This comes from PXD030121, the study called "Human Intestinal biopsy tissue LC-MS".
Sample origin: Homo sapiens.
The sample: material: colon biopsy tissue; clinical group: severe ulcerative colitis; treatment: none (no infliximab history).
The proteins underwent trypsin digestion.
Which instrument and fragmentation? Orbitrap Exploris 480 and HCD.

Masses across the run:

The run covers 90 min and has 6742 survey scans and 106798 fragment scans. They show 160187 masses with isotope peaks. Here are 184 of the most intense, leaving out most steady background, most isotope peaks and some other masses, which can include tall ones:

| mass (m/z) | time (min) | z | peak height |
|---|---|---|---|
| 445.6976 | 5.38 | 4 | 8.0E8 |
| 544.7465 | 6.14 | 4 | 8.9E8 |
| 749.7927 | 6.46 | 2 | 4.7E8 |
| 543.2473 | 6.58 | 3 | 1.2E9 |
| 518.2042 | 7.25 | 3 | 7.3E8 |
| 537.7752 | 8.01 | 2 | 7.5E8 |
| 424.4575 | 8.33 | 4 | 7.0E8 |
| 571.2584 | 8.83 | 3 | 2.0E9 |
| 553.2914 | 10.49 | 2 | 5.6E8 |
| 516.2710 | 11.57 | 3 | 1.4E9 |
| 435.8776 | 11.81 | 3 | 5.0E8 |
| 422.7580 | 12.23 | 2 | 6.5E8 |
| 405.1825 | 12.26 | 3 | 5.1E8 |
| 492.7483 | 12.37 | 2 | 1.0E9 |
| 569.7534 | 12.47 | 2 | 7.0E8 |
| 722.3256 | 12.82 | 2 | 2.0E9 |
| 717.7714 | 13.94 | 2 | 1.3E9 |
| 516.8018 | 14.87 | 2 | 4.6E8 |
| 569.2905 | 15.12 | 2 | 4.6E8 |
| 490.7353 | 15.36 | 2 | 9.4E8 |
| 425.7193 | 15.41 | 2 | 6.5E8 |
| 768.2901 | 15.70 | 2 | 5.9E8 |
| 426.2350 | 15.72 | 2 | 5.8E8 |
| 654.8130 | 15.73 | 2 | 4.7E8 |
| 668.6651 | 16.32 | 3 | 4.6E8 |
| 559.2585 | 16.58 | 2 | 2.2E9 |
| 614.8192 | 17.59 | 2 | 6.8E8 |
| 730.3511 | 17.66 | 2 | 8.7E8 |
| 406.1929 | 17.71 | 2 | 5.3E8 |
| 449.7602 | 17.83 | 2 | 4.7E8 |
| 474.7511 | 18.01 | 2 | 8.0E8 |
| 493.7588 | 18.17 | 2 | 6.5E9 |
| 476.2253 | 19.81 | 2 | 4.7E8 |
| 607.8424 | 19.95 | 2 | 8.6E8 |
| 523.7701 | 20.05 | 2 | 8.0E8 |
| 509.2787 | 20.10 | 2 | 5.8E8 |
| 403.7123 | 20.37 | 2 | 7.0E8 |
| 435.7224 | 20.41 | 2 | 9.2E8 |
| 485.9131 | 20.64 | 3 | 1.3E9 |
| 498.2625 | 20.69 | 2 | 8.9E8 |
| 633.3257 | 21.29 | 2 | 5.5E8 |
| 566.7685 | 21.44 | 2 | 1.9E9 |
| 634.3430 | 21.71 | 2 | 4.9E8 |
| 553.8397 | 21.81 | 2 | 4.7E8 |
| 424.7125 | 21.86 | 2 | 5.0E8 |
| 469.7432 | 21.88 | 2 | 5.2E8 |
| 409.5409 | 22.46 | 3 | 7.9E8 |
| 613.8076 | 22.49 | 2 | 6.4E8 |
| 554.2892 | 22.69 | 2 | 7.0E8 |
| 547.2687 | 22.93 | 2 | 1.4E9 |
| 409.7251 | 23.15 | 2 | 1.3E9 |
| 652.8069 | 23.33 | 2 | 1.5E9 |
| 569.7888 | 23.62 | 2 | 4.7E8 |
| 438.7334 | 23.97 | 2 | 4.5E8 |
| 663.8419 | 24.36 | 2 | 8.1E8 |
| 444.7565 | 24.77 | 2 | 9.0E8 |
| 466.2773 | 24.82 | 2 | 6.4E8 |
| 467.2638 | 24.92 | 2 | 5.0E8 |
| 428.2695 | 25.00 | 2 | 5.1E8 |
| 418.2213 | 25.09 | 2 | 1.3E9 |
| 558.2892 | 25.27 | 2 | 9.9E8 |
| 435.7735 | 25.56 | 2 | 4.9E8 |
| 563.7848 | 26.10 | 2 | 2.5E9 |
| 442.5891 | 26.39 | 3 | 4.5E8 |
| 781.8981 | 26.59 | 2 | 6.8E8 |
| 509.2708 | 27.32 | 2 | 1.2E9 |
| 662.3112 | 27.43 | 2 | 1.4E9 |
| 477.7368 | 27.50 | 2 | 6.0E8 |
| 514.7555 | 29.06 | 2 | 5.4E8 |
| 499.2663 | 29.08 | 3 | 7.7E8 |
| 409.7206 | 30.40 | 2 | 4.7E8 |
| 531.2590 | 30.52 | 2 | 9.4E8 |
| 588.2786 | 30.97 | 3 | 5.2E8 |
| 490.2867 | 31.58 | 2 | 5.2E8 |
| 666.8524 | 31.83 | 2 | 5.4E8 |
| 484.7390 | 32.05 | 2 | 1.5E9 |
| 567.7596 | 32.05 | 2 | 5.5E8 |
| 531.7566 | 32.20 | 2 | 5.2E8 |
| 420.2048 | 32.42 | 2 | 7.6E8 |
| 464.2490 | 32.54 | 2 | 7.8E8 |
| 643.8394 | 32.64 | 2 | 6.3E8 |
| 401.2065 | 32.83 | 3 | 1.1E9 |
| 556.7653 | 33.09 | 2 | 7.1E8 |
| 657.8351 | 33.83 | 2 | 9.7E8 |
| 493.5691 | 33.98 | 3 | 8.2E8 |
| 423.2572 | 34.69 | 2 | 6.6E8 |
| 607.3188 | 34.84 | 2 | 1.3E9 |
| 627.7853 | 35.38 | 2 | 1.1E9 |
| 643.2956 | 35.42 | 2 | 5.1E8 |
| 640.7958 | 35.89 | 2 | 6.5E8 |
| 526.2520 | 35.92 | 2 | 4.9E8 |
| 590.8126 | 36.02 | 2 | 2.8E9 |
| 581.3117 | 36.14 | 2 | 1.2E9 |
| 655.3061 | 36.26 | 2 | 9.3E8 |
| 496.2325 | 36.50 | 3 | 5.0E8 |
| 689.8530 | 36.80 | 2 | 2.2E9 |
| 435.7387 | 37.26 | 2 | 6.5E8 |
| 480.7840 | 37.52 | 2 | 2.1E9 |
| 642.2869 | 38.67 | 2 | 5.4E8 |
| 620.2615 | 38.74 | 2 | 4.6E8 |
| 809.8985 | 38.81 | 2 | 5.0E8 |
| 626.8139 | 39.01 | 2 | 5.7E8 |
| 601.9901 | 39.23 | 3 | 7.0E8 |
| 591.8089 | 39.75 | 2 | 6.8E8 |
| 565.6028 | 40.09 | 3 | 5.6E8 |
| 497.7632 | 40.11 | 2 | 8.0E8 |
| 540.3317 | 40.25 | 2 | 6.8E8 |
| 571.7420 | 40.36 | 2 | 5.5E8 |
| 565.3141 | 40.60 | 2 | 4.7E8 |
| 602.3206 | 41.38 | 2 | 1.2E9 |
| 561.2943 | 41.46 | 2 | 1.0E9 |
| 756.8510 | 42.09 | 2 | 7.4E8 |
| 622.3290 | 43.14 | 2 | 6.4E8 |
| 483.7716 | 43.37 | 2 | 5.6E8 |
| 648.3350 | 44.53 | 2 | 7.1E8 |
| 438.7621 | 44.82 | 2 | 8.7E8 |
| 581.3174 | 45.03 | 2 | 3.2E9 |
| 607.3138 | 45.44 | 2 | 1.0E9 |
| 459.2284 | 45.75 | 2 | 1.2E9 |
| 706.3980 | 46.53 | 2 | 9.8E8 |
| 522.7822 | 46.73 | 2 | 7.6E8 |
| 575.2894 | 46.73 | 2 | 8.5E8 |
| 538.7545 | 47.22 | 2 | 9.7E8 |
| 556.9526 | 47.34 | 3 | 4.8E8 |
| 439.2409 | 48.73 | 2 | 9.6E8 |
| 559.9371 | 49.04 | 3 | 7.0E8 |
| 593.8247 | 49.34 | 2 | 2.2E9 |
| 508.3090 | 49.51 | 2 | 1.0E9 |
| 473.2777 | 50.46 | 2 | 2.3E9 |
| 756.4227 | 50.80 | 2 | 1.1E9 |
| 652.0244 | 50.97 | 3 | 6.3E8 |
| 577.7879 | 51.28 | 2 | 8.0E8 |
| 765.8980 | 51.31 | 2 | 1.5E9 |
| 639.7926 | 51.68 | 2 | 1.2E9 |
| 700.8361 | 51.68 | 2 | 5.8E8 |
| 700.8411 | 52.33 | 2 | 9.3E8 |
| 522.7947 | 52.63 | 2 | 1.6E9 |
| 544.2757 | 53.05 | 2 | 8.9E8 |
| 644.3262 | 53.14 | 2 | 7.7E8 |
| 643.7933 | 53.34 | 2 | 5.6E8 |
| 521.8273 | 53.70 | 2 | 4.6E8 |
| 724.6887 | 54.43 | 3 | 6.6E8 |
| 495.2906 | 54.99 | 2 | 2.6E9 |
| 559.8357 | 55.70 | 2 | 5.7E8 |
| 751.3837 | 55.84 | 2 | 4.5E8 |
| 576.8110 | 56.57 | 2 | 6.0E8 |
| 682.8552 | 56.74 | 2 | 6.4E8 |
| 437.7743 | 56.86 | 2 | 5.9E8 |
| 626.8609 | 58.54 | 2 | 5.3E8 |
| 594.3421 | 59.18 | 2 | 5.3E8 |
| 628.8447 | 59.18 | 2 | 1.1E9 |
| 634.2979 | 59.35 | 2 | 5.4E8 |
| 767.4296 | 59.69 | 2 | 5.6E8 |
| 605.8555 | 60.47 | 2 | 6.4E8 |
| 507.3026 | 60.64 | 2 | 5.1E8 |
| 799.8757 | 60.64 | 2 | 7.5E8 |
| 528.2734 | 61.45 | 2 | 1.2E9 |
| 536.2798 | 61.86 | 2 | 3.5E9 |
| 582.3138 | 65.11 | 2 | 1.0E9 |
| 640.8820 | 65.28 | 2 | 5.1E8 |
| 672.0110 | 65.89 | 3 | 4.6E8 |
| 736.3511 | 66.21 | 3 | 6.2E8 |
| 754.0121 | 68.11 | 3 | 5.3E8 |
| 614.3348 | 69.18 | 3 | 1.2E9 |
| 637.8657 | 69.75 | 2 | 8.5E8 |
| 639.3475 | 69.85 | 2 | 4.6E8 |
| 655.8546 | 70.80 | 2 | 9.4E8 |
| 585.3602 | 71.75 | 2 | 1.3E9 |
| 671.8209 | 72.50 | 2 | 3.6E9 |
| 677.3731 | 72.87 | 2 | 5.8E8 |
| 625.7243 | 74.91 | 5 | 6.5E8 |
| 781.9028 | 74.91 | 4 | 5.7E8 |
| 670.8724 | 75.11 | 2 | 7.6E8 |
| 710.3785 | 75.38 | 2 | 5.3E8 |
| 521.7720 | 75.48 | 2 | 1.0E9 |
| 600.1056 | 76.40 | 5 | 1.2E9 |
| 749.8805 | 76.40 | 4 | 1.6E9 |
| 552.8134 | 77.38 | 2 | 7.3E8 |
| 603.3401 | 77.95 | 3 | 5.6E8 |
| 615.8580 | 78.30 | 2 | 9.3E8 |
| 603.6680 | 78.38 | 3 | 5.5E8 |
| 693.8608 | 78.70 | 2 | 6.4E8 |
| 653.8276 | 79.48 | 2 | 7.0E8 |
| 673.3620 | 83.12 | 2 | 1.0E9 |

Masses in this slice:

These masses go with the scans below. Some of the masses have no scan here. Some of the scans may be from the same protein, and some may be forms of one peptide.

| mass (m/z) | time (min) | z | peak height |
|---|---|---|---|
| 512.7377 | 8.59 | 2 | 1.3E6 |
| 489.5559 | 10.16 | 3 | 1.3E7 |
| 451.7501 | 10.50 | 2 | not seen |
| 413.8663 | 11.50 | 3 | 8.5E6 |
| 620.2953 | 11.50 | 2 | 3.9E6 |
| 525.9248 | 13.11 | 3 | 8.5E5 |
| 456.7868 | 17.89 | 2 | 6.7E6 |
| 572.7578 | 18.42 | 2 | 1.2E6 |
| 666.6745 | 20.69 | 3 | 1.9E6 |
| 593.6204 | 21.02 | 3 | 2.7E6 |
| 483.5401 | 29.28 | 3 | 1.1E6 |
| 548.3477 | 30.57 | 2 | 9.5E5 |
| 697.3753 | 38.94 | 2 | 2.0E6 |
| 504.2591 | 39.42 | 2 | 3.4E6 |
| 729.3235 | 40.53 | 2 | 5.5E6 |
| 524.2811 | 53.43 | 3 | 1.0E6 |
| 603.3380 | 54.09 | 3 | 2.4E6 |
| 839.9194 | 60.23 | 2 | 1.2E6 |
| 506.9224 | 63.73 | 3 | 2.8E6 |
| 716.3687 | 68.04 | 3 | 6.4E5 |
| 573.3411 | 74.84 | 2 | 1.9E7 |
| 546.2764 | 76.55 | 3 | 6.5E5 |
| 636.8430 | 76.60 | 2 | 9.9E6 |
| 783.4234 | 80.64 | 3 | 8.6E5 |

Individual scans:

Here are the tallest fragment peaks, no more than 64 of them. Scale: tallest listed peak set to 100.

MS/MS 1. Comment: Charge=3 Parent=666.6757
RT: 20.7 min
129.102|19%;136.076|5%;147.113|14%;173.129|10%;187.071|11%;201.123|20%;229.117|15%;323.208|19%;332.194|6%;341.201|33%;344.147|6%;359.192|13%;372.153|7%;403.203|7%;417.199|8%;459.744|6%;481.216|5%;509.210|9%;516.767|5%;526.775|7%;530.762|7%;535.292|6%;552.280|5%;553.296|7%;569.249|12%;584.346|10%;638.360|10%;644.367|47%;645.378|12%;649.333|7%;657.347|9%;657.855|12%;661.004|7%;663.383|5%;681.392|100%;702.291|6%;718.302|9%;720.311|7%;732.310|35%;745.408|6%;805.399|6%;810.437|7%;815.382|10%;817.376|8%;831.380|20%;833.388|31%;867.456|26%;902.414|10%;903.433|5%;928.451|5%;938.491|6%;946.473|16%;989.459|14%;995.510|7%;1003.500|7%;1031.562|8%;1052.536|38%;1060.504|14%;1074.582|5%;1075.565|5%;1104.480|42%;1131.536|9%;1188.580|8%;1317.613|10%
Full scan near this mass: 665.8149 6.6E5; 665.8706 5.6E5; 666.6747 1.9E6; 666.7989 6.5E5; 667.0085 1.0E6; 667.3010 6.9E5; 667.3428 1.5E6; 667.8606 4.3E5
Peak assignments: 147.11 = y1 +K; 359.19 = y3 +PD; 584.35 = y5 +PK; 681.39 = y6 +P; 341.20 = y6^2; 810.44 = y7 +E; 867.46 = y8 +G; 938.49 = y9 +A; 995.51 = y10 +G; 1052.54 = y11 +G; 526.78 = y11^2; 745.41 = y15^2; 372.15 = b3 +ENQ; 509.21 = b4 +H; 720.31 = b6 +PN; 833.39 = b7 +L; 417.20 = b7^2; 946.47 = b8 +L; 1003.50 = b9 +G; 1060.50 = b10 +G; 530.76 = b10^2; 1131.54 = b11 +A; 1188.58 = b12 +G; 1317.61 = b13 +E; 129.10 = y1-H2O; 663.38 = y6-H2O; 332.19 = y6-H2O^2; 702.29 = b6-H2O; 815.38 = b7-H2O; 928.45 = b8-H2O; 481.22 = a4; 805.40 = a7; 661.00 = prec-NH3^3; 187.07 = internal GE; 323.21 = internal PPK
Candidate peptides:
#1 ENQHPNLLGGAGEPPKPDK	99%
Protein: Proline-rich protein 15 (PRR15, Q8IV56)

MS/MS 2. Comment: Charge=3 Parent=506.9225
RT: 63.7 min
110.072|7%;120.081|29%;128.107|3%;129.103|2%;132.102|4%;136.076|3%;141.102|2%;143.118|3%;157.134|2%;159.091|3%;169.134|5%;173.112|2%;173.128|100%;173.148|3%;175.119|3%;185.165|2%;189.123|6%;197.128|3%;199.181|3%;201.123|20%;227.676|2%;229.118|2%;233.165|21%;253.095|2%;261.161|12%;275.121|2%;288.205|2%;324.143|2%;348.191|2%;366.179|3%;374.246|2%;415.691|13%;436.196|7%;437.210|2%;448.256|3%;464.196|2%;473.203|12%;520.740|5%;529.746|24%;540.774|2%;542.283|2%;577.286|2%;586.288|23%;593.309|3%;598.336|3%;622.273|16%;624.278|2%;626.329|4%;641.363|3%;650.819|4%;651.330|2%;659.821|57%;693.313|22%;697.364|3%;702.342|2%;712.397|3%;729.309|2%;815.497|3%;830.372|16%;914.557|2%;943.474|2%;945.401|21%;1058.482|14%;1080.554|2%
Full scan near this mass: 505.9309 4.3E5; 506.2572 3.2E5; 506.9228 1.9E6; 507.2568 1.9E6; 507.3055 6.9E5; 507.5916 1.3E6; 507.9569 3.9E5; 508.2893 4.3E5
Peak assignments: 175.12 = y1 +R; 436.20 = y3 +TC[Carbamidomethyl]; 622.27 = y4 +W; 693.31 = y5 +A; 830.37 = y6 +H; 415.69 = y6^2; 945.40 = y7 +D; 473.20 = y7^2; 1058.48 = y8 +I; 529.75 = y8^2; 586.29 = y9^2 +L; 659.82 = y10^2 +F; 201.12 = b2 +SI; 348.19 = b3 +F; 542.28 = b9^2; 464.20 = y7-H2O^2; 520.74 = y8-H2O^2; 577.29 = y9-H2O^2; 650.82 = y10-H2O^2; 173.13 = a2; 229.12 = internal ID; 233.17 = internal IF-CO; 253.10 = internal DH; 261.16 = internal IF; 366.18 = internal IDH; 374.25 = internal IFL; 110.07 = imm(H); 120.08 = imm(F); 159.09 = imm(W)
Candidate peptides:
#1 SIFLIDHAWTC[Carbamidomethyl]R	99%
Protein: Tubulin--tyrosine ligase-like protein 12 (TTLL12, Q14166)

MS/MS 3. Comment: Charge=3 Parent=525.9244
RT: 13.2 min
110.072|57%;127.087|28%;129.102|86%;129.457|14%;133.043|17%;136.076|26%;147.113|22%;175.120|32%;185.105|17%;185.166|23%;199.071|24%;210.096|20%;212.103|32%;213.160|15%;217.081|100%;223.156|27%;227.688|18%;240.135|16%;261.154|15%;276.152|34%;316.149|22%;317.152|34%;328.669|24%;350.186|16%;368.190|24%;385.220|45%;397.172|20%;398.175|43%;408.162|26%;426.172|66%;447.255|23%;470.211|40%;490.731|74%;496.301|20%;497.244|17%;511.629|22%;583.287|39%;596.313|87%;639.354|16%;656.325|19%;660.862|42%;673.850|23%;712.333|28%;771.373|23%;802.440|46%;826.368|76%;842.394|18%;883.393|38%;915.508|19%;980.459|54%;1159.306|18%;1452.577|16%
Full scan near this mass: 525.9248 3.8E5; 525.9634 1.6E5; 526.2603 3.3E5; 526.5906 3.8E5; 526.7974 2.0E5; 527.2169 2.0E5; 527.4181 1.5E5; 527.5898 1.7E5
Peak assignments: 147.11 = y1 +K; 470.21 = y3 +C[Carbamidomethyl]Y; 583.29 = y4 +L; 712.33 = y5 +E; 826.37 = y6 +N; 883.39 = y7 +G; 980.46 = y8 +P; 490.73 = y8^2; 385.22 = b3 +KQQ; 596.31 = b5 +PN; 497.24 = b9^2; 129.10 = y1-H2O; 240.14 = b2-NH3; 368.19 = b3-NH3; 133.04 = imm(C(cam)); 136.08 = imm(Y)
Candidate peptides:
#1 KQQPNPGNELC[Carbamidomethyl]YK	99%
Protein: Tubulin--tyrosine ligase-like protein 12 (TTLL12, Q14166)

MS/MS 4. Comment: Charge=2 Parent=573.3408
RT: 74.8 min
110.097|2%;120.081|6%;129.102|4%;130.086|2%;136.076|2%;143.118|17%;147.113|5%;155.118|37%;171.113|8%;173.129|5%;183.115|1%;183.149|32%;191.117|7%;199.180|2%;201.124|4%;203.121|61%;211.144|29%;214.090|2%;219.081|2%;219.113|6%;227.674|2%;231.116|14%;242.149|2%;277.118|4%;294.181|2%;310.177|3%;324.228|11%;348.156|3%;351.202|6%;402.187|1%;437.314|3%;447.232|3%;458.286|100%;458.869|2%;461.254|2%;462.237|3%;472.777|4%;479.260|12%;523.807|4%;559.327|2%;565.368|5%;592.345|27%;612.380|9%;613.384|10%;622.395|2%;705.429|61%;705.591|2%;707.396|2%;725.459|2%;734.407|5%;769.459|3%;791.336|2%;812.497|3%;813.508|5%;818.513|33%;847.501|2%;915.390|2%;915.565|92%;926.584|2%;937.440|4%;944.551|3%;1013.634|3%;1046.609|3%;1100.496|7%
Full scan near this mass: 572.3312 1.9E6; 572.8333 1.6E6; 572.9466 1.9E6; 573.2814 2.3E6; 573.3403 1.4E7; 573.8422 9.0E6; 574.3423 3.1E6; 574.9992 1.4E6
Peak assignments: 147.11 = y1 +K; 294.18 = y2 +F; 351.20 = y3 +G; 479.26 = y4 +Q; 592.35 = y5 +I; 705.43 = y6 +I; 818.51 = y7 +L; 915.57 = y8 +P; 458.29 = y8^2; 1046.61 = y9 +M; 523.81 = y9^2; 231.12 = b2 +VM; 129.10 = y1-H2O; 130.09 = y1-NH3; 461.25 = y4-H2O; 462.24 = y4-NH3; 203.12 = a2; 183.15 = internal PL-CO; 211.14 = internal PL; 242.15 = internal IQ; 324.23 = internal PLI; 437.31 = internal PLII; 565.37 = internal PLIIQ; 622.40 = internal PLIIQG; 120.08 = imm(F)
Candidate peptides:
#1 VMPLIIQGFK	99%
Protein: Selenide, water dikinase 1 (SEPHS1, P49903)

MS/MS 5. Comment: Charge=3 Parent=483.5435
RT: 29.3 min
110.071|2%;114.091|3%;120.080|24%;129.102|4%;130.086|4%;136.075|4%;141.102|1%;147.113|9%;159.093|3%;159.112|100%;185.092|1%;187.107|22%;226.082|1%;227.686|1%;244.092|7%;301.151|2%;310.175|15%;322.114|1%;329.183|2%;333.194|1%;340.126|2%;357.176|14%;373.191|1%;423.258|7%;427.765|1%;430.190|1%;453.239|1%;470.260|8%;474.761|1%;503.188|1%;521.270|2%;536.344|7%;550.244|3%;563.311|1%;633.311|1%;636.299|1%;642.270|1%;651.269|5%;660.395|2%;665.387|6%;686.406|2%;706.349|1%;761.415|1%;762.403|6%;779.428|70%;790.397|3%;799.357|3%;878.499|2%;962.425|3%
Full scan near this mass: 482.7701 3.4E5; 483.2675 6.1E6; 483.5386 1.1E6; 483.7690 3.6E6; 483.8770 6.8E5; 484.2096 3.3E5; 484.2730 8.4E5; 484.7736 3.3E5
Peak assignments: 147.11 = y1 +K; 333.19 = y2 +W; 521.27 = y4 +TS; 636.30 = y5 +D; 799.36 = y6 +Y; 962.43 = y7 +Y; 550.24 = y8^2 +H; 651.27 = y10^2 +SD; 129.10 = y1-H2O; 130.09 = y1-NH3; 642.27 = y10-H2O^2; 110.07 = imm(H); 120.08 = imm(F); 136.08 = imm(Y); 159.09 = imm(W)
Candidate peptides:
#1 FSDHYYDTSWK	99%
Protein: Alpha-N-acetylgalactosaminide alpha-2,6-sialyltransferase 1 (ST6GALNAC1, Q9NSC7)
Another precursor seems to contribute: SVNELIYK (2+, m/z 483.27): 187.11 = b2; 301.15 = b3; 310.18 = y2; 423.26 = y3; 430.19 = b4; 536.34 = y4; 665.39 = y5; 779.43 = y6; 878.50 = y7

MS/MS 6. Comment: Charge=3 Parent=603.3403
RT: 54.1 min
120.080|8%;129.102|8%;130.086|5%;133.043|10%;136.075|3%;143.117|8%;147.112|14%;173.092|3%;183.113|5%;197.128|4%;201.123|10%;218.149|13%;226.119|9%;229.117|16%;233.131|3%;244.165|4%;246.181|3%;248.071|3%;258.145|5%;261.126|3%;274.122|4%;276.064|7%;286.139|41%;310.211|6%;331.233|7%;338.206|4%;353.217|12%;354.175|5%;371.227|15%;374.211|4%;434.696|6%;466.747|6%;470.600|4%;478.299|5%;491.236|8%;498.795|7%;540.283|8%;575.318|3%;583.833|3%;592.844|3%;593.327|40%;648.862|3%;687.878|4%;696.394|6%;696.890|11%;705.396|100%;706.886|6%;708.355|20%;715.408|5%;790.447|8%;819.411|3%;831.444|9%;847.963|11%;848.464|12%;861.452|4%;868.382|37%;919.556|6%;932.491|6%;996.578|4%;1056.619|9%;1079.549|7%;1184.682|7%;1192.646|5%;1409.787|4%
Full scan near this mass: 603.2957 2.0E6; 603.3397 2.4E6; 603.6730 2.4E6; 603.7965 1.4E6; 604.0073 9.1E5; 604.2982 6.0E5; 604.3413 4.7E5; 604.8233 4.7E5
Peak assignments: 147.11 = y1 +K; 218.15 = y2 +A; 331.23 = y3 +I; 478.30 = y4 +F; 919.56 = y8; 1056.62 = y9 +H; 1184.68 = y10 +Q; 592.84 = y10^2; 1409.79 = y12 +PQ; 705.40 = y12^2; 790.45 = y14^2 +GI; 847.96 = y15^2 +N[Deamidated]; 229.12 = b2 +IN[Deamidated]; 286.14 = b3 +G; 831.44 = b15^2; 129.10 = y1-H2O; 130.09 = y1-NH3; 583.83 = y10-H2O^2; 696.39 = y12-H2O^2; 696.89 = y12-NH3^2; 201.12 = a2; 258.15 = a3; 226.12 = internal PQ; 354.18 = internal PQQ; 491.24 = internal PQQH; 120.08 = imm(F); 848.46 = y15^2 isotope
Candidate peptides:
#1 IN[Deamidated]GIPQQHTQVLFIAK	99%
Protein: Cell adhesion molecule CEACAM5 (CEACAM5, P06731)

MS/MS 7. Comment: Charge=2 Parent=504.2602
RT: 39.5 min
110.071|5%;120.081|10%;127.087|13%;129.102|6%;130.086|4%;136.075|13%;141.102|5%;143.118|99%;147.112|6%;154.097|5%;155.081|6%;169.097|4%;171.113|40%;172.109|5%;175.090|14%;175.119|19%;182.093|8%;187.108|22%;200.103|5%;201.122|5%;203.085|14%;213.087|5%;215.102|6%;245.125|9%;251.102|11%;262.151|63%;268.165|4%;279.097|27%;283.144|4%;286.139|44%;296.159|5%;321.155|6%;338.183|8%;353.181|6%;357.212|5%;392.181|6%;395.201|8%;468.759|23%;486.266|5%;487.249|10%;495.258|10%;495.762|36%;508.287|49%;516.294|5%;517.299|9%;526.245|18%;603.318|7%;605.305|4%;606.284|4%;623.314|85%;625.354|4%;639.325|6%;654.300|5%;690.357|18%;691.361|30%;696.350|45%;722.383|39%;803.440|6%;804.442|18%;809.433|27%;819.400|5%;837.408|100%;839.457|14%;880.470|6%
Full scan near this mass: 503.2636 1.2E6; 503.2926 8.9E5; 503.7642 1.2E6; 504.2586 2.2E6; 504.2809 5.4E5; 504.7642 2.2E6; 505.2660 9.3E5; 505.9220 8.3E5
Peak assignments: 175.12 = y1 +R; 338.18 = y2 +Y; 508.29 = y4 +GI; 623.31 = y5 +D; 722.38 = y6 +V; 837.41 = y7 +D; 171.11 = b2 +GL; 286.14 = b3 +D; 321.16 = y2-NH3; 605.31 = y5-H2O; 606.28 = y5-NH3; 353.18 = y6-NH3^2; 819.40 = y7-H2O; 143.12 = a2; 495.26 = prec-H2O^2; 187.11 = internal DV-CO; 215.10 = internal DV; 136.08 = imm(Y)
Candidate peptides:
#1 GLDVDGIYR	99%
Protein: Rho GTPase-activating protein 9 (ARHGAP9, Q9BRR9) (or a close relative)
Another precursor seems to contribute: QAIGLMGYR (2+, m/z 504.77): 200.10 = b2; 395.20 = y3; 526.25 = y4; 639.33 = y5; 696.35 = y6; 809.43 = y7; 880.47 = y8

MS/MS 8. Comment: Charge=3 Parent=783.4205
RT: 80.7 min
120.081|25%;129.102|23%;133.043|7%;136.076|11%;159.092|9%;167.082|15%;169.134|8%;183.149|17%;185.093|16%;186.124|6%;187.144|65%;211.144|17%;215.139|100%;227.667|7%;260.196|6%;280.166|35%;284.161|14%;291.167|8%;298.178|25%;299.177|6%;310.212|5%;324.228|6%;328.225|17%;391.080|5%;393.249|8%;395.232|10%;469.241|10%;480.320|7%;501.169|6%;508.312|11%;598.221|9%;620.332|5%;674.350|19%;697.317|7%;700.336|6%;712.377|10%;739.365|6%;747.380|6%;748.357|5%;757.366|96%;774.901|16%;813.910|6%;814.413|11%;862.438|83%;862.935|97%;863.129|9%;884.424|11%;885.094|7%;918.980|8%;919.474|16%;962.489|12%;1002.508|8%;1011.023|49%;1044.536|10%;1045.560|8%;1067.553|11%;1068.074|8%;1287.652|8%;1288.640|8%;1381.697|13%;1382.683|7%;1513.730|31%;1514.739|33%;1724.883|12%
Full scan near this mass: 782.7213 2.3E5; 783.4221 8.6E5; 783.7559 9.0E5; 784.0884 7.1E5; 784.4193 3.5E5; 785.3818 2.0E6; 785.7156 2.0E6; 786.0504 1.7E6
Peak assignments: 291.17 = y3 +GSK; 620.33 = y6 +DTL; 1044.54 = y10; 1287.65 = y12 +GW; 1513.73 = y14 +PE; 757.37 = y14^2; 813.91 = y15^2 +L; 862.44 = y16^2 +P; 918.98 = y17^2 +L; 962.49 = y18^2 +S; 1011.02 = y19^2 +P; 674.35 = y19^3; 1067.55 = y20^2 +L; 215.14 = b2 +TL; 328.23 = b3 +L; 129.10 = y1-H2O; 700.34 = y13-NH3^2; 748.36 = y14-H2O^2; 1002.51 = y19-NH3^2; 310.21 = b3-H2O; 187.14 = a2; 167.08 = internal PS-H2O; 183.15 = internal LP-CO; 185.09 = internal PS; 211.14 = internal LP; 280.17 = internal LPS-H2O; 298.18 = internal LPS; 324.23 = internal LLP; 395.23 = internal PSLP; 508.31 = internal PSLPL; 159.09 = imm(W); 814.41 = y15^2 isotope; 862.94 = y16^2 isotope; 1514.74 = y14 isotope
Candidate peptides:
#1 TLLPSLPLPEGWSSHLDTLGSK	99%
Protein: Atypical chemokine receptor 1 (ACKR1, Q16570)

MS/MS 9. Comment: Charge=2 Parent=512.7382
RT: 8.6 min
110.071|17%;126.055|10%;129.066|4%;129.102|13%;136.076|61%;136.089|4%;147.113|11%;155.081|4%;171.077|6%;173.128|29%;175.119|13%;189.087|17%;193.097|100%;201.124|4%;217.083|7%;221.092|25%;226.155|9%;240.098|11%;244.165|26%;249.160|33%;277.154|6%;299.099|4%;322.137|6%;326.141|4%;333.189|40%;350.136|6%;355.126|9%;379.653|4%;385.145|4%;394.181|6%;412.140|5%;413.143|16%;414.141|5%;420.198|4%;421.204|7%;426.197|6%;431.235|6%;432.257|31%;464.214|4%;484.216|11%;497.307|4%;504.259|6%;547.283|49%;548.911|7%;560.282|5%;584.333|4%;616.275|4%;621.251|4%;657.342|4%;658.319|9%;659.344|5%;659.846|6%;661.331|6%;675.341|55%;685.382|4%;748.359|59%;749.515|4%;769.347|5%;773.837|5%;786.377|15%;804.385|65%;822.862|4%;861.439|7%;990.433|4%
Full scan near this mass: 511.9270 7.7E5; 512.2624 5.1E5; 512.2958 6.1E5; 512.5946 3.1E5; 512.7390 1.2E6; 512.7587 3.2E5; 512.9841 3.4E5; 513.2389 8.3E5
Peak assignments: 175.12 = y1 +R; 333.19 = y3 +GT; 432.26 = y4 +V; 547.28 = y5 +D; 675.34 = y6 +Q; 804.39 = y7 +E; 221.09 = b2 +GY; 350.14 = b3 +E; 658.32 = y6-NH3; 786.38 = y7-H2O; 394.18 = y7-NH3^2; 193.10 = a2; 322.14 = a3; 136.08 = imm(Y)
Candidate peptides:
#1 GYEQDVGTR	99%
Protein: Alpha-N-acetylgalactosaminide alpha-2,6-sialyltransferase 1 (ST6GALNAC1, Q9NSC7)

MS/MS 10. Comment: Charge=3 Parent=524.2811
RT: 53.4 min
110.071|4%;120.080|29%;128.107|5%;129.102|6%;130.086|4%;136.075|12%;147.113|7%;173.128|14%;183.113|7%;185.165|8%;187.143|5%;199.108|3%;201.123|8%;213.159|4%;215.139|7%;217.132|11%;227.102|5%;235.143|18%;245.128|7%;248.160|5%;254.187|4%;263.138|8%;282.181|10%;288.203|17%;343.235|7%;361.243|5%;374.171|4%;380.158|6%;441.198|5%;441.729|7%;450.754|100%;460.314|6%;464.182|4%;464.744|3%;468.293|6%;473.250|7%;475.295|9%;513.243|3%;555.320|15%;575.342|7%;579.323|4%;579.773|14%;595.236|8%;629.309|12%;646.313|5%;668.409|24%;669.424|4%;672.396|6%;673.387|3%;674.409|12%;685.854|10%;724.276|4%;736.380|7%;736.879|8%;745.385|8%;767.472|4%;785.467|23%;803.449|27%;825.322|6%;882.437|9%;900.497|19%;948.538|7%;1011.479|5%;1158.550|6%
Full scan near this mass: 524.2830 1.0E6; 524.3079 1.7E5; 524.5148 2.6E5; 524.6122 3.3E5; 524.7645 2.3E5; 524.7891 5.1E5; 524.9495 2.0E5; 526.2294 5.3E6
Peak assignments: 288.20 = y2 +LR; 646.31 = y5 +DQD; 745.39 = y6 +V; 882.44 = y7 +H; 441.73 = y7^2; 1011.48 = y8 +E; 1158.55 = y9 +F; 579.77 = y9^2; 629.31 = y10^2 +V; 685.85 = y11^2 +L; 736.38 = y12^2 +T; 201.12 = b2 +VT; 183.11 = b2-H2O; 173.13 = a2; 513.24 = internal VFEH; 110.07 = imm(H); 120.08 = imm(F); 736.88 = y12^2 isotope
Candidate peptides:
#1 VTLVFEHVDQDLR	99%
Protein: Cyclin-dependent kinase 4 (CDK4, P11802)
Another precursor seems to contribute: FPEVDVLTK (2+, m/z 524.29): 147.11 = y1; 245.13 = b2; 248.16 = y2; 361.24 = y3; 374.17 = b3; 460.31 = y4; 575.34 = y5; 674.41 = y6; 803.45 = y7; 900.50 = y8

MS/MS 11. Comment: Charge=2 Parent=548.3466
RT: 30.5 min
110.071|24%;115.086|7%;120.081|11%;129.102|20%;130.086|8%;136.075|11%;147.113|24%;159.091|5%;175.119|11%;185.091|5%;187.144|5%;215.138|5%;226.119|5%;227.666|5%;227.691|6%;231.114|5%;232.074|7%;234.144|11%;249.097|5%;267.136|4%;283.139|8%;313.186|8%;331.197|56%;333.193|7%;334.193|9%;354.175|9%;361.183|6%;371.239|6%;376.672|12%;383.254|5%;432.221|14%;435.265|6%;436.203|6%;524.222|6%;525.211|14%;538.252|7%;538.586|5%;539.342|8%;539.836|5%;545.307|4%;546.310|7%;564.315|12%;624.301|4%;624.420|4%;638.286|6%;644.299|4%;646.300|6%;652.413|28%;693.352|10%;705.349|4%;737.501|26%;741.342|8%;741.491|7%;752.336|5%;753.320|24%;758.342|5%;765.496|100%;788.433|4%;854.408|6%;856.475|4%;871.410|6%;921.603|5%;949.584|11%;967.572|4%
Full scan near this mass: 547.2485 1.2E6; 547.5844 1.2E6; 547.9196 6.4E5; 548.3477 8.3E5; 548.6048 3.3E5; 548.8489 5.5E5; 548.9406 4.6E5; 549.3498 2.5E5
Peak assignments: 147.11 = y1 +K; 234.14 = y2 +S; 331.20 = y3 +P; 215.14 = b2 +TI; 371.24 = b3 +R; 652.41 = b6 +PLA; 765.50 = b7 +L; 383.25 = b7^2; 949.58 = b9 +PS; 129.10 = y1-H2O; 130.09 = y1-NH3; 313.19 = y3-H2O; 187.14 = a2; 624.42 = a6; 737.50 = a7; 539.34 = prec-H2O^2; 539.84 = prec-NH3^2; 185.09 = internal PS
Candidate peptides:
#1 TIRPLALPSK	99%
Protein: Granzyme M (GZMM, P51124)

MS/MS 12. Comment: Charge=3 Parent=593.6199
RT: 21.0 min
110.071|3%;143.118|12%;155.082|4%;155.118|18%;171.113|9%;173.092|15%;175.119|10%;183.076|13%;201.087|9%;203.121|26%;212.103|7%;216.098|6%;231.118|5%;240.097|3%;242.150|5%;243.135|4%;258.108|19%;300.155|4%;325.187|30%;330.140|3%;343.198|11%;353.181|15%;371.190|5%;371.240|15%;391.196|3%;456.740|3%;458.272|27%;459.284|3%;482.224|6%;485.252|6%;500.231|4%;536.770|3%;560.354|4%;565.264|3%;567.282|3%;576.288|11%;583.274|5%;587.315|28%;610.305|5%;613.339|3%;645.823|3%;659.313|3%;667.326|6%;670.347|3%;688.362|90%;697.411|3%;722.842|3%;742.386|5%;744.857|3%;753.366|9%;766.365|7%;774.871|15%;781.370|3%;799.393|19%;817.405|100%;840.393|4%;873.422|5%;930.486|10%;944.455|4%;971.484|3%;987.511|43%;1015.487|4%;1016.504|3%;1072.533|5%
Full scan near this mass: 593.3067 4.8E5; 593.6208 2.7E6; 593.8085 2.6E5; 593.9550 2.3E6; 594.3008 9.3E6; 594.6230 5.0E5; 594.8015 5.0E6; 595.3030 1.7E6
Peak assignments: 175.12 = y1 +R; 560.35 = y4 +TK[Carbamyl]I; 697.41 = y5 +H; 971.48 = y7 +NC[Carbamidomethyl]; 1072.53 = y8 +T; 536.77 = y8^2; 610.31 = y9^2 +F; 667.33 = y10^2 +N; 774.87 = y12^2 +SQ; 840.39 = y13^2 +M; 231.12 = b2 +VM; 722.84 = y11-NH3^2; 766.37 = y12-NH3^2; 203.12 = a2; 110.07 = imm(H)
Candidate peptides:
#1 VMSQNFTNC[Carbamidomethyl]HTK[Carbamyl]IR	35%
Protein: Ras GTPase-activating protein-binding protein 1 (G3BP1, Q13283), if the peptide is right

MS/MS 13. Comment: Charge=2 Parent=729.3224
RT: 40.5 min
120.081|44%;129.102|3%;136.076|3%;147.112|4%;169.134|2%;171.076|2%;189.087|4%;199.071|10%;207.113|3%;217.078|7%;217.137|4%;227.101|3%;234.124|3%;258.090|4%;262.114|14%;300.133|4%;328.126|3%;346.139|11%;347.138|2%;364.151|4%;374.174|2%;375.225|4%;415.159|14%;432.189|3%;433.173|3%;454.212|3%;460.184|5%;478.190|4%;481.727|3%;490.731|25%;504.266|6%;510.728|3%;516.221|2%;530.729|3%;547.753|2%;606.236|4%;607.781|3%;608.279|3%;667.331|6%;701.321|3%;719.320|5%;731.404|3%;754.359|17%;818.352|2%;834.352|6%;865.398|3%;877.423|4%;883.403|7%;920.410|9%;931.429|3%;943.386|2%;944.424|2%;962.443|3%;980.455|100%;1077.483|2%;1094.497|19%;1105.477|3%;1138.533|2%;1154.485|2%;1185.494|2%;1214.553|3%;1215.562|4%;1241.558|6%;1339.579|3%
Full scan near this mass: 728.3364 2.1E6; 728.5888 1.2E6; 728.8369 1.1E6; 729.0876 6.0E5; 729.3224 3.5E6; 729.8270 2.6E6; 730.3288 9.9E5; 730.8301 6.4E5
Peak assignments: 147.11 = y1 +K; 375.23 = y3 +LD; 504.27 = y4 +E; 667.33 = y5 +Y; 754.36 = y6 +S; 883.40 = y7 +E; 980.46 = y8 +P; 490.73 = y8^2; 1094.50 = y9 +N; 547.75 = y9^2; 1241.56 = y10 +F; 217.08 = b2 +ES; 364.15 = b3 +F; 478.19 = b4 +N; 129.10 = y1-H2O; 865.40 = y7-H2O; 962.44 = y8-H2O; 481.73 = y8-H2O^2; 1077.48 = y9-NH3; 199.07 = b2-H2O; 346.14 = b3-H2O; 460.18 = b4-H2O; 189.09 = a2; 227.10 = internal PE; 606.24 = internal PESYE; 719.32 = internal PESYEL; 120.08 = imm(F); 136.08 = imm(Y)
Candidate peptides:
#1 ESFNPESYELDK	99%
Protein: Selenide, water dikinase 1 (SEPHS1, P49903)

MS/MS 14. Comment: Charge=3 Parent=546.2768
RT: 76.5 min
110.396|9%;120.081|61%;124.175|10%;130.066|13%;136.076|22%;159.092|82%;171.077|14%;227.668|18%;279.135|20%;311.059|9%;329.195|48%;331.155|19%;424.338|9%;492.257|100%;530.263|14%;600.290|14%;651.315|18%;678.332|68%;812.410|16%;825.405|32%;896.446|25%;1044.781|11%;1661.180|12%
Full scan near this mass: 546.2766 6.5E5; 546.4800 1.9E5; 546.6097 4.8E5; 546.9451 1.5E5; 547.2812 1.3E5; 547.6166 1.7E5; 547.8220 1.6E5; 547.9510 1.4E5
Peak assignments: 329.20 = y3 +GPR; 492.26 = y4 +Y; 678.33 = y5 +W; 825.41 = y6 +F; 896.45 = y7 +A; 812.41 = b8; 331.16 = y5-NH3^2; 120.08 = imm(F); 136.08 = imm(Y); 159.09 = imm(W)
Candidate peptides:
#1 AALEQDLAFWYGPR	90%
Protein: Heme oxygenase 1 (HMOX1, P09601)

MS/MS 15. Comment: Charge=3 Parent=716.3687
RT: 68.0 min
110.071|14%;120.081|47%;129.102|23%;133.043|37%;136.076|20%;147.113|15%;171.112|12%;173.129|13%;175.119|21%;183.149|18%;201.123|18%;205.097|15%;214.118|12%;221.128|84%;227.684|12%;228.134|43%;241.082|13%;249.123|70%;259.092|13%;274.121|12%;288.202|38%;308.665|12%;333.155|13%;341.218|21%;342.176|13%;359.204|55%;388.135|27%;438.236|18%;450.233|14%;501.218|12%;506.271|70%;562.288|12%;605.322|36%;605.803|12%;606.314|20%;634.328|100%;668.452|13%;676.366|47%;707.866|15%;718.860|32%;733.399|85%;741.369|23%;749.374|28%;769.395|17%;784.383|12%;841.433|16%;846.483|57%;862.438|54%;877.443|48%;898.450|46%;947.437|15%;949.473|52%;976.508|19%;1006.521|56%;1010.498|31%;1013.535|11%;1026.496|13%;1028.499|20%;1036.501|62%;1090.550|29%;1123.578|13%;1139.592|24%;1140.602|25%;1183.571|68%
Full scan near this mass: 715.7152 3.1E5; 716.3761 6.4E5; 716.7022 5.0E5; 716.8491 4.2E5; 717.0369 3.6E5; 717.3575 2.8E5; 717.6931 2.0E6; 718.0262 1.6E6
Peak assignments: no assignments
Candidate peptides: no peptide assigned

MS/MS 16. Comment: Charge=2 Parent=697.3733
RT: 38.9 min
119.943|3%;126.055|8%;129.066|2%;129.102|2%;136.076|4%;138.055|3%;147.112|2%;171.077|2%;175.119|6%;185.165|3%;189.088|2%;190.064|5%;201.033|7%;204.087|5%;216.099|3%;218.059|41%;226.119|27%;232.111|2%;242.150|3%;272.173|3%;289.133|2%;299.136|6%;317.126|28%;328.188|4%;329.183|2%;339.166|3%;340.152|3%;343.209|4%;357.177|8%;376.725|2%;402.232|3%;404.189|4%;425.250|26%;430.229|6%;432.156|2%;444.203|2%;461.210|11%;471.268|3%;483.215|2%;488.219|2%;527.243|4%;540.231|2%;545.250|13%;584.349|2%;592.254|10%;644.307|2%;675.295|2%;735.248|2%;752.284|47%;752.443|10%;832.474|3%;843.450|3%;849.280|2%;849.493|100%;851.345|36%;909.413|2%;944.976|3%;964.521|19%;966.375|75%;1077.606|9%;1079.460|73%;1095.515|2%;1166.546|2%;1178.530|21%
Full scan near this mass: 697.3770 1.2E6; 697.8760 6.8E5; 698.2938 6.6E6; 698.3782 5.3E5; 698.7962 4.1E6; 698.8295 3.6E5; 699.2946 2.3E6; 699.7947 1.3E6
Peak assignments: 175.12 = y1 +R; 272.17 = y2 +P; 343.21 = y3 +A; 471.27 = y4 +Q; 584.35 = y5 +L; 752.44 = y7 +PA; 376.73 = y7^2; 849.49 = y8 +P; 425.25 = y8^2; 964.52 = y9 +D; 1077.61 = y10 +L; 189.09 = b2 +TS; 430.23 = b4 +QL; 545.25 = b5 +D; 832.47 = y8-NH3; 171.08 = b2-H2O; 299.14 = b3-H2O; 527.24 = b5-H2O; 402.23 = a4; 329.18 = internal SQL; 357.18 = internal QLD
Candidate peptides:
#1 TSQLDPPALQAPR	99%
Protein: Rho GTPase-activating protein 9 (ARHGAP9, Q9BRR9)

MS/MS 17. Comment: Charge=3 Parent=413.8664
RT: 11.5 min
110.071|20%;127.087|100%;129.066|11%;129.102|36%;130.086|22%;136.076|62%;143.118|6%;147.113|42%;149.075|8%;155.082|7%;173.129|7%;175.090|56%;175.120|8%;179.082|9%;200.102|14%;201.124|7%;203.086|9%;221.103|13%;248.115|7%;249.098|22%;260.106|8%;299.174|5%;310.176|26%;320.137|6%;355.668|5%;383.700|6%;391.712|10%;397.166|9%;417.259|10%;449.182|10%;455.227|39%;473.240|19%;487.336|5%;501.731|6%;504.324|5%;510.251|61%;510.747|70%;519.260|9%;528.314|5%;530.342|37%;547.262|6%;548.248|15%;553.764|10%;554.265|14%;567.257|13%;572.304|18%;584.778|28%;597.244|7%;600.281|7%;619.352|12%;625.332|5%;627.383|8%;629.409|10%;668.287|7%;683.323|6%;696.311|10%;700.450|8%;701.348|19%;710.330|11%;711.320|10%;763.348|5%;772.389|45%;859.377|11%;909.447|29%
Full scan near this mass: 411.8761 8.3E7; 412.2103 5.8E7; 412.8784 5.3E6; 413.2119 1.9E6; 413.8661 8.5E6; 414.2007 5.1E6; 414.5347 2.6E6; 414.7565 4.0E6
Peak assignments: 147.11 = y1 +K; 310.18 = y2 +Y; 473.24 = y3 +Y; 572.30 = y4 +V; 701.35 = y5 +E; 772.39 = y6 +A; 909.45 = y7 +H; 455.23 = y7^2; 519.26 = y8^2 +Q; 584.78 = y9^2 +M; 203.09 = b2 +AM; 668.29 = b6; 129.10 = y1-H2O; 130.09 = y1-NH3; 510.25 = y8-H2O^2; 510.75 = y8-NH3^2; 175.09 = a2; 260.11 = internal MQ; 397.17 = internal MQH; 110.07 = imm(H); 136.08 = imm(Y)
Candidate peptides:
#1 AMQHAEVYYK	99%
Protein: Protein PBDC1 (PBDC1, Q9BVG4)

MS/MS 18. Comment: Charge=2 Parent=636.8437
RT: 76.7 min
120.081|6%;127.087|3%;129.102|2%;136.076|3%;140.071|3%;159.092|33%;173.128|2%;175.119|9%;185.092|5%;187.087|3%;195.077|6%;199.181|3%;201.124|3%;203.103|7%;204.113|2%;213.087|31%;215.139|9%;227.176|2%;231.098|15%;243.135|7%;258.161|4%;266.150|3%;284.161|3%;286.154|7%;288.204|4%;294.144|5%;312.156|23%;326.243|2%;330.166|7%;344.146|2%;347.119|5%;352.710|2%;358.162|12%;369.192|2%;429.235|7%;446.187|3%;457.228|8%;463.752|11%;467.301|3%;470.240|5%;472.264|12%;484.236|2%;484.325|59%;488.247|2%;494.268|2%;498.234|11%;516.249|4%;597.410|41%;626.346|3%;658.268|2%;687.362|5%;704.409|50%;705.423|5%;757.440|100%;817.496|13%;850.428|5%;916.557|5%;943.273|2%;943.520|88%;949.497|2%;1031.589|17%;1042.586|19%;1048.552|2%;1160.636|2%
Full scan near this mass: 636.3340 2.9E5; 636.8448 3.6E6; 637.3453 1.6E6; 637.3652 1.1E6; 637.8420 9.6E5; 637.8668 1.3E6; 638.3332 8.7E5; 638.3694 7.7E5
Peak assignments: 175.12 = y1 +R; 288.20 = y2 +L; 484.33 = y4 +PV; 597.41 = y5 +L; 757.44 = y6 +C[Carbamidomethyl]; 943.52 = y7 +W; 472.26 = y7^2; 1042.59 = y8 +V; 231.10 = b2 +ET; 330.17 = b3 +V; 516.25 = b4 +W; 467.30 = y4-NH3; 463.75 = y7-NH3^2; 213.09 = b2-H2O; 312.16 = b3-H2O; 498.23 = b4-H2O; 658.27 = b5-H2O; 203.10 = a2; 488.25 = a4; 173.13 = internal TV-CO; 201.12 = internal TV; 258.16 = internal VW-CO; 286.15 = internal VW; 347.12 = internal WC[Carbamidomethyl]; 446.19 = internal VWC[Carbamidomethyl]; 159.09 = imm(W)
Candidate peptides:
#1 ETVWC[Carbamidomethyl]LPVLR	99%
Protein: HLA class II histocompatibility antigen, DQ alpha 1 chain (HLA-DQA1, P01909)
Another precursor seems to contribute: LEDVLPLAFTR (2+, m/z 637.36): 243.14 = b2; 358.16 = b3; 457.23 = b4; 704.41 = y6; 817.50 = y7; 916.56 = y8; 1031.59 = y9; 1160.64 = y10

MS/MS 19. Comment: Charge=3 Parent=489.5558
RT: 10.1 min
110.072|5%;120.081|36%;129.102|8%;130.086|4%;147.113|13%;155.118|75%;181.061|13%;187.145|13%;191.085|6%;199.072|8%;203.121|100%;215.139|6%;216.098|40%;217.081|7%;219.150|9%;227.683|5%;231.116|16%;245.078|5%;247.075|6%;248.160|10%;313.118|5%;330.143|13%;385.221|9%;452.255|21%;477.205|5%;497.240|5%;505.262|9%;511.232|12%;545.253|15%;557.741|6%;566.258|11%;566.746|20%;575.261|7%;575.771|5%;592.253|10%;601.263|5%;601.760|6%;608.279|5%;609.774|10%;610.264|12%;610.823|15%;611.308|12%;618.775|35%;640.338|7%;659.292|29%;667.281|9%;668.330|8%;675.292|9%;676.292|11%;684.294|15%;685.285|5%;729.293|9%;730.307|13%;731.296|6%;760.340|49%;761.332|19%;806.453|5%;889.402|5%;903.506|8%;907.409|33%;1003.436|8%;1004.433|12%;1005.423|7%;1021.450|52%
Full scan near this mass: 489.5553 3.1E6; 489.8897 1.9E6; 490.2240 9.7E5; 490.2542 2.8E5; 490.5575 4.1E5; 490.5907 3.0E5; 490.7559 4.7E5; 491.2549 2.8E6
Peak assignments: 147.11 = y1 +K; 248.16 = y2 +T; 385.22 = y3 +H; 545.25 = y4 +C[Carbamidomethyl]; 659.29 = y5 +N; 760.34 = y6 +T; 907.41 = y7 +F; 1021.45 = y8 +N; 511.23 = y8^2; 575.26 = y9^2 +Q; 618.78 = y10^2 +S; 684.29 = y11^2 +M; 231.12 = b2 +VM; 129.10 = y1-H2O; 130.09 = y1-NH3; 889.40 = y7-H2O; 1003.44 = y8-H2O; 1004.43 = y8-NH3; 566.26 = y9-H2O^2; 566.75 = y9-NH3^2; 609.77 = y10-H2O^2; 675.29 = y11-H2O^2; 203.12 = a2; 216.10 = internal SQ; 330.14 = internal SQN; 110.07 = imm(H); 120.08 = imm(F)
Candidate peptides:
#1 VMSQNFTNC[Carbamidomethyl]HTK	99%
Protein: Ras GTPase-activating protein-binding protein 1 (G3BP1, Q13283)

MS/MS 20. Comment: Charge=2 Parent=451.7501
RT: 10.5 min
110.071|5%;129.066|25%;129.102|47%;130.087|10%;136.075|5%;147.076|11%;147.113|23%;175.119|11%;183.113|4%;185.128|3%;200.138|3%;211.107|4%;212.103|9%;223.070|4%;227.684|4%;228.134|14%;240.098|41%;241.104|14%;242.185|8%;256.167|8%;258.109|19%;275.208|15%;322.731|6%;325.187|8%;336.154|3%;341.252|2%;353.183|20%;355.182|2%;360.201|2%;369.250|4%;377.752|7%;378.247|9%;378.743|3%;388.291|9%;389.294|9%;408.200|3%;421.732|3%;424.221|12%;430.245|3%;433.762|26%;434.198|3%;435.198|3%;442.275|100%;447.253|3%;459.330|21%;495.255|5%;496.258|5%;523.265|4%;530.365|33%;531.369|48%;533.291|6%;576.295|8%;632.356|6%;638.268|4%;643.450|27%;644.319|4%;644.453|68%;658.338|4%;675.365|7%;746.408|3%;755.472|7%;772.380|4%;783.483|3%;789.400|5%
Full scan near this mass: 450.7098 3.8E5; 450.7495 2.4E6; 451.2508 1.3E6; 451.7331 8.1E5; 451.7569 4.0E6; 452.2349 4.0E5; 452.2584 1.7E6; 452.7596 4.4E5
Peak assignments: no assignments
Candidate peptides: no reliable match

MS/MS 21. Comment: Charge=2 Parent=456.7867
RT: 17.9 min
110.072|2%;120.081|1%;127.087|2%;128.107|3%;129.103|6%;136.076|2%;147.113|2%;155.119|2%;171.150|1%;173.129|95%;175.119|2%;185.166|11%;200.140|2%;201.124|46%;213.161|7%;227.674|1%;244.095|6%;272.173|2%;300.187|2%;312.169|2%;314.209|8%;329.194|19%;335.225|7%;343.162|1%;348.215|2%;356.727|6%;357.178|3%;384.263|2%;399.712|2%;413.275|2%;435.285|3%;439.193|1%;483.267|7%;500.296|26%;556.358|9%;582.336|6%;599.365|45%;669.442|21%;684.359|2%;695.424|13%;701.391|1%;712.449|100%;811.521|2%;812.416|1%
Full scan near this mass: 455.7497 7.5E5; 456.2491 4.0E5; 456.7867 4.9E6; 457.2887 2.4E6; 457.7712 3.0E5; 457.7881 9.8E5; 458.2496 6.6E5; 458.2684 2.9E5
Peak assignments: 175.12 = y1 +R; 272.17 = y2 +P; 329.19 = y3 +G; 500.30 = y4 +K[Carbamyl]; 599.37 = y5 +V; 300.19 = y5^2; 712.45 = y6 +I; 356.73 = y6^2; 811.52 = y7 +V; 201.12 = b2 +TV; 314.21 = b3 +I; 413.28 = b4 +V; 312.17 = y3-NH3; 483.27 = y4-NH3; 582.34 = y5-NH3; 695.42 = y6-NH3; 348.22 = y6-NH3^2; 173.13 = a2; 185.17 = internal VI-CO; 213.16 = internal VI; 384.26 = internal IVK[Carbamyl]
Candidate peptides:
#1 TVIVK[Carbamyl]GPR	90%
Protein: Large ribosomal subunit protein uL6 (RPL9, P32969)

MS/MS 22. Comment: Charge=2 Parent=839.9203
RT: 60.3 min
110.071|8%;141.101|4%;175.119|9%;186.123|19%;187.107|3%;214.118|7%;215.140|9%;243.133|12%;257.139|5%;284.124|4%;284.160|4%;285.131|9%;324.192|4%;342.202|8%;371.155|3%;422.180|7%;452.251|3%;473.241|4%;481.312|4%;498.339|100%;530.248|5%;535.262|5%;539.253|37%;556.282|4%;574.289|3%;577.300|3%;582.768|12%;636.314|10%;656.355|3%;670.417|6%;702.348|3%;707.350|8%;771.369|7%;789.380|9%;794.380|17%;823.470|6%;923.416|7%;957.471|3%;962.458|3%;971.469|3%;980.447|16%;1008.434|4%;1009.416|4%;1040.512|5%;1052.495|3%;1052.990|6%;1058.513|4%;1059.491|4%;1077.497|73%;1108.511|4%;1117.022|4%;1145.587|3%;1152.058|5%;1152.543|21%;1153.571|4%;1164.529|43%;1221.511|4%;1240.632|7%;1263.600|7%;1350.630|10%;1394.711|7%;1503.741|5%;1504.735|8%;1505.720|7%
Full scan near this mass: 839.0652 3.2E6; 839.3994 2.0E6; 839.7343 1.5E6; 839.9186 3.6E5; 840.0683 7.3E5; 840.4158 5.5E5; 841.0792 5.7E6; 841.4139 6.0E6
Peak assignments: no assignments
Candidate peptides: not identified

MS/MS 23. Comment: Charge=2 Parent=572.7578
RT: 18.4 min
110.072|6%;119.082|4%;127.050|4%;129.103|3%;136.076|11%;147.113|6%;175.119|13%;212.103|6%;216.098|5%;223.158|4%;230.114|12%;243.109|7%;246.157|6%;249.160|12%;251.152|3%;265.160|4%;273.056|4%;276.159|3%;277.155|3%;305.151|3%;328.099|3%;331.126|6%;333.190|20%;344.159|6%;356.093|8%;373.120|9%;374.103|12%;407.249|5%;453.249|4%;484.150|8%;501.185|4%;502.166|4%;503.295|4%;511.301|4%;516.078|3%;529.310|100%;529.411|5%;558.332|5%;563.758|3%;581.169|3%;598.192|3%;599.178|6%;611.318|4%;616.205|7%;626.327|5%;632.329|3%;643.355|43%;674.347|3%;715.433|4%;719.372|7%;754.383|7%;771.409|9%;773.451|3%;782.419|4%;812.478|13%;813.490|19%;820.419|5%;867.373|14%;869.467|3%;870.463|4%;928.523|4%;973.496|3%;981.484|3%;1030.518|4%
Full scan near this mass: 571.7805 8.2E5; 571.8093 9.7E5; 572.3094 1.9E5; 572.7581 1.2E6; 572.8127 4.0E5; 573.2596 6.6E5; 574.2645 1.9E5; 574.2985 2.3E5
Peak assignments: 175.12 = y1 +R; 246.16 = y2 +A; 333.19 = y3 +S; 529.31 = y5 +PV; 265.16 = y5^2; 643.36 = y6 +N; 771.41 = y7 +Q; 273.06 = b2 +C[Pyro-carbamidomethyl]E; 374.10 = b3 +T; 502.17 = b4 +Q; 616.21 = b5 +N; 511.30 = y5-H2O; 626.33 = y6-NH3; 754.38 = y7-NH3; 356.09 = b3-H2O; 484.15 = b4-H2O; 598.19 = b5-H2O; 599.18 = b5-NH3; 563.76 = prec-H2O^2; 212.10 = internal NP; 230.11 = internal TQ; 243.11 = internal QN; 344.16 = internal TQN
Candidate peptides:
#1 C[Pyro-carbamidomethyl]ETQNPVSAR	75%
Protein: Cell adhesion molecule CEACAM5 (CEACAM5, P06731), if the peptide is right

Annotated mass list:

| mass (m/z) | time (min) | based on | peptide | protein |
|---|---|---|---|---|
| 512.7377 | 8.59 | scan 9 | GYEQDVGTR | ST6GALNAC1 |
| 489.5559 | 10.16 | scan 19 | VMSQNFTNC[Carbamidomethyl]HTK | G3BP1 |
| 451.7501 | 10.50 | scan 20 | unassigned | - |
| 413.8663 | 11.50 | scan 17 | AMQHAEVYYK | PBDC1 |
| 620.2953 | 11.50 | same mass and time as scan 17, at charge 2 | AMQHAEVYYK | PBDC1 |
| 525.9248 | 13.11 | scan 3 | KQQPNPGNELC[Carbamidomethyl]YK | TTLL12 |
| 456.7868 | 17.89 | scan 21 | TVIVK[Carbamyl]GPR | RPL9 |
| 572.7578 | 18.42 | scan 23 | C[Pyro-carbamidomethyl]ETQNPVSAR (uncertain) | CEACAM5, if the peptide is right |
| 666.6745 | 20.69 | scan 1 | ENQHPNLLGGAGEPPKPDK | PRR15 |
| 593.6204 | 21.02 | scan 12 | VMSQNFTNC[Carbamidomethyl]HTK[Carbamyl]IR (only a guess) | G3BP1, if the peptide is right |
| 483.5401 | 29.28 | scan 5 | FSDHYYDTSWK | ST6GALNAC1 |
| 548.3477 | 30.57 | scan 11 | TIRPLALPSK | GZMM |
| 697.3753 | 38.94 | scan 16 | TSQLDPPALQAPR | ARHGAP9 |
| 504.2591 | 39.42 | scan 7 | GLDVDGIYR | ARHGAP9 (or a close relative) |
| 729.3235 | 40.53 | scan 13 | ESFNPESYELDK | SEPHS1 |
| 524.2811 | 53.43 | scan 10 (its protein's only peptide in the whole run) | VTLVFEHVDQDLR | CDK4 (rests on one peptide) |
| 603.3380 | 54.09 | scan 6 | IN[Deamidated]GIPQQHTQVLFIAK | CEACAM5 |
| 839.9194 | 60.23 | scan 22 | unassigned | - |
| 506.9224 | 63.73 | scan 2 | SIFLIDHAWTC[Carbamidomethyl]R | TTLL12 |
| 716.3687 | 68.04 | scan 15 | unassigned | - |
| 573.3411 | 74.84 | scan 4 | VMPLIIQGFK | SEPHS1 |
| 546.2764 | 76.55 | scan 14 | AALEQDLAFWYGPR | HMOX1 |
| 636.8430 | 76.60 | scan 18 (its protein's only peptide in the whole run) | ETVWC[Carbamidomethyl]LPVLR | HLA-DQA1 (rests on one peptide) |
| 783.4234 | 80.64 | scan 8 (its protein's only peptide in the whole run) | TLLPSLPLPEGWSSHLDTLGSK | ACKR1 (rests on one peptide) |

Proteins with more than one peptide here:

- Scans 2 and 3: 2 peptides of Tubulin--tyrosine ligase-like protein 12 (TTLL12, Q14166). These scans cover residues 88-100 and 116-127 of its 644 residues.
- Scans 4 and 13: 2 peptides of Selenide, water dikinase 1 (SEPHS1, P49903). These scans cover residues 5-16 and 140-149 of its 392 residues.
- Scans 5 and 9: 2 peptides of Alpha-N-acetylgalactosaminide alpha-2,6-sialyltransferase 1 (ST6GALNAC1, Q9NSC7). These scans cover residues 399-407 and 549-559 of its 600 residues.
- Scans 7 and 16: 2 peptides of Rho GTPase-activating protein 9 (ARHGAP9, Q9BRR9). These scans cover residues 299-311 and 570-578 of its 750 residues. 1 of the peptides could also come from a close relative.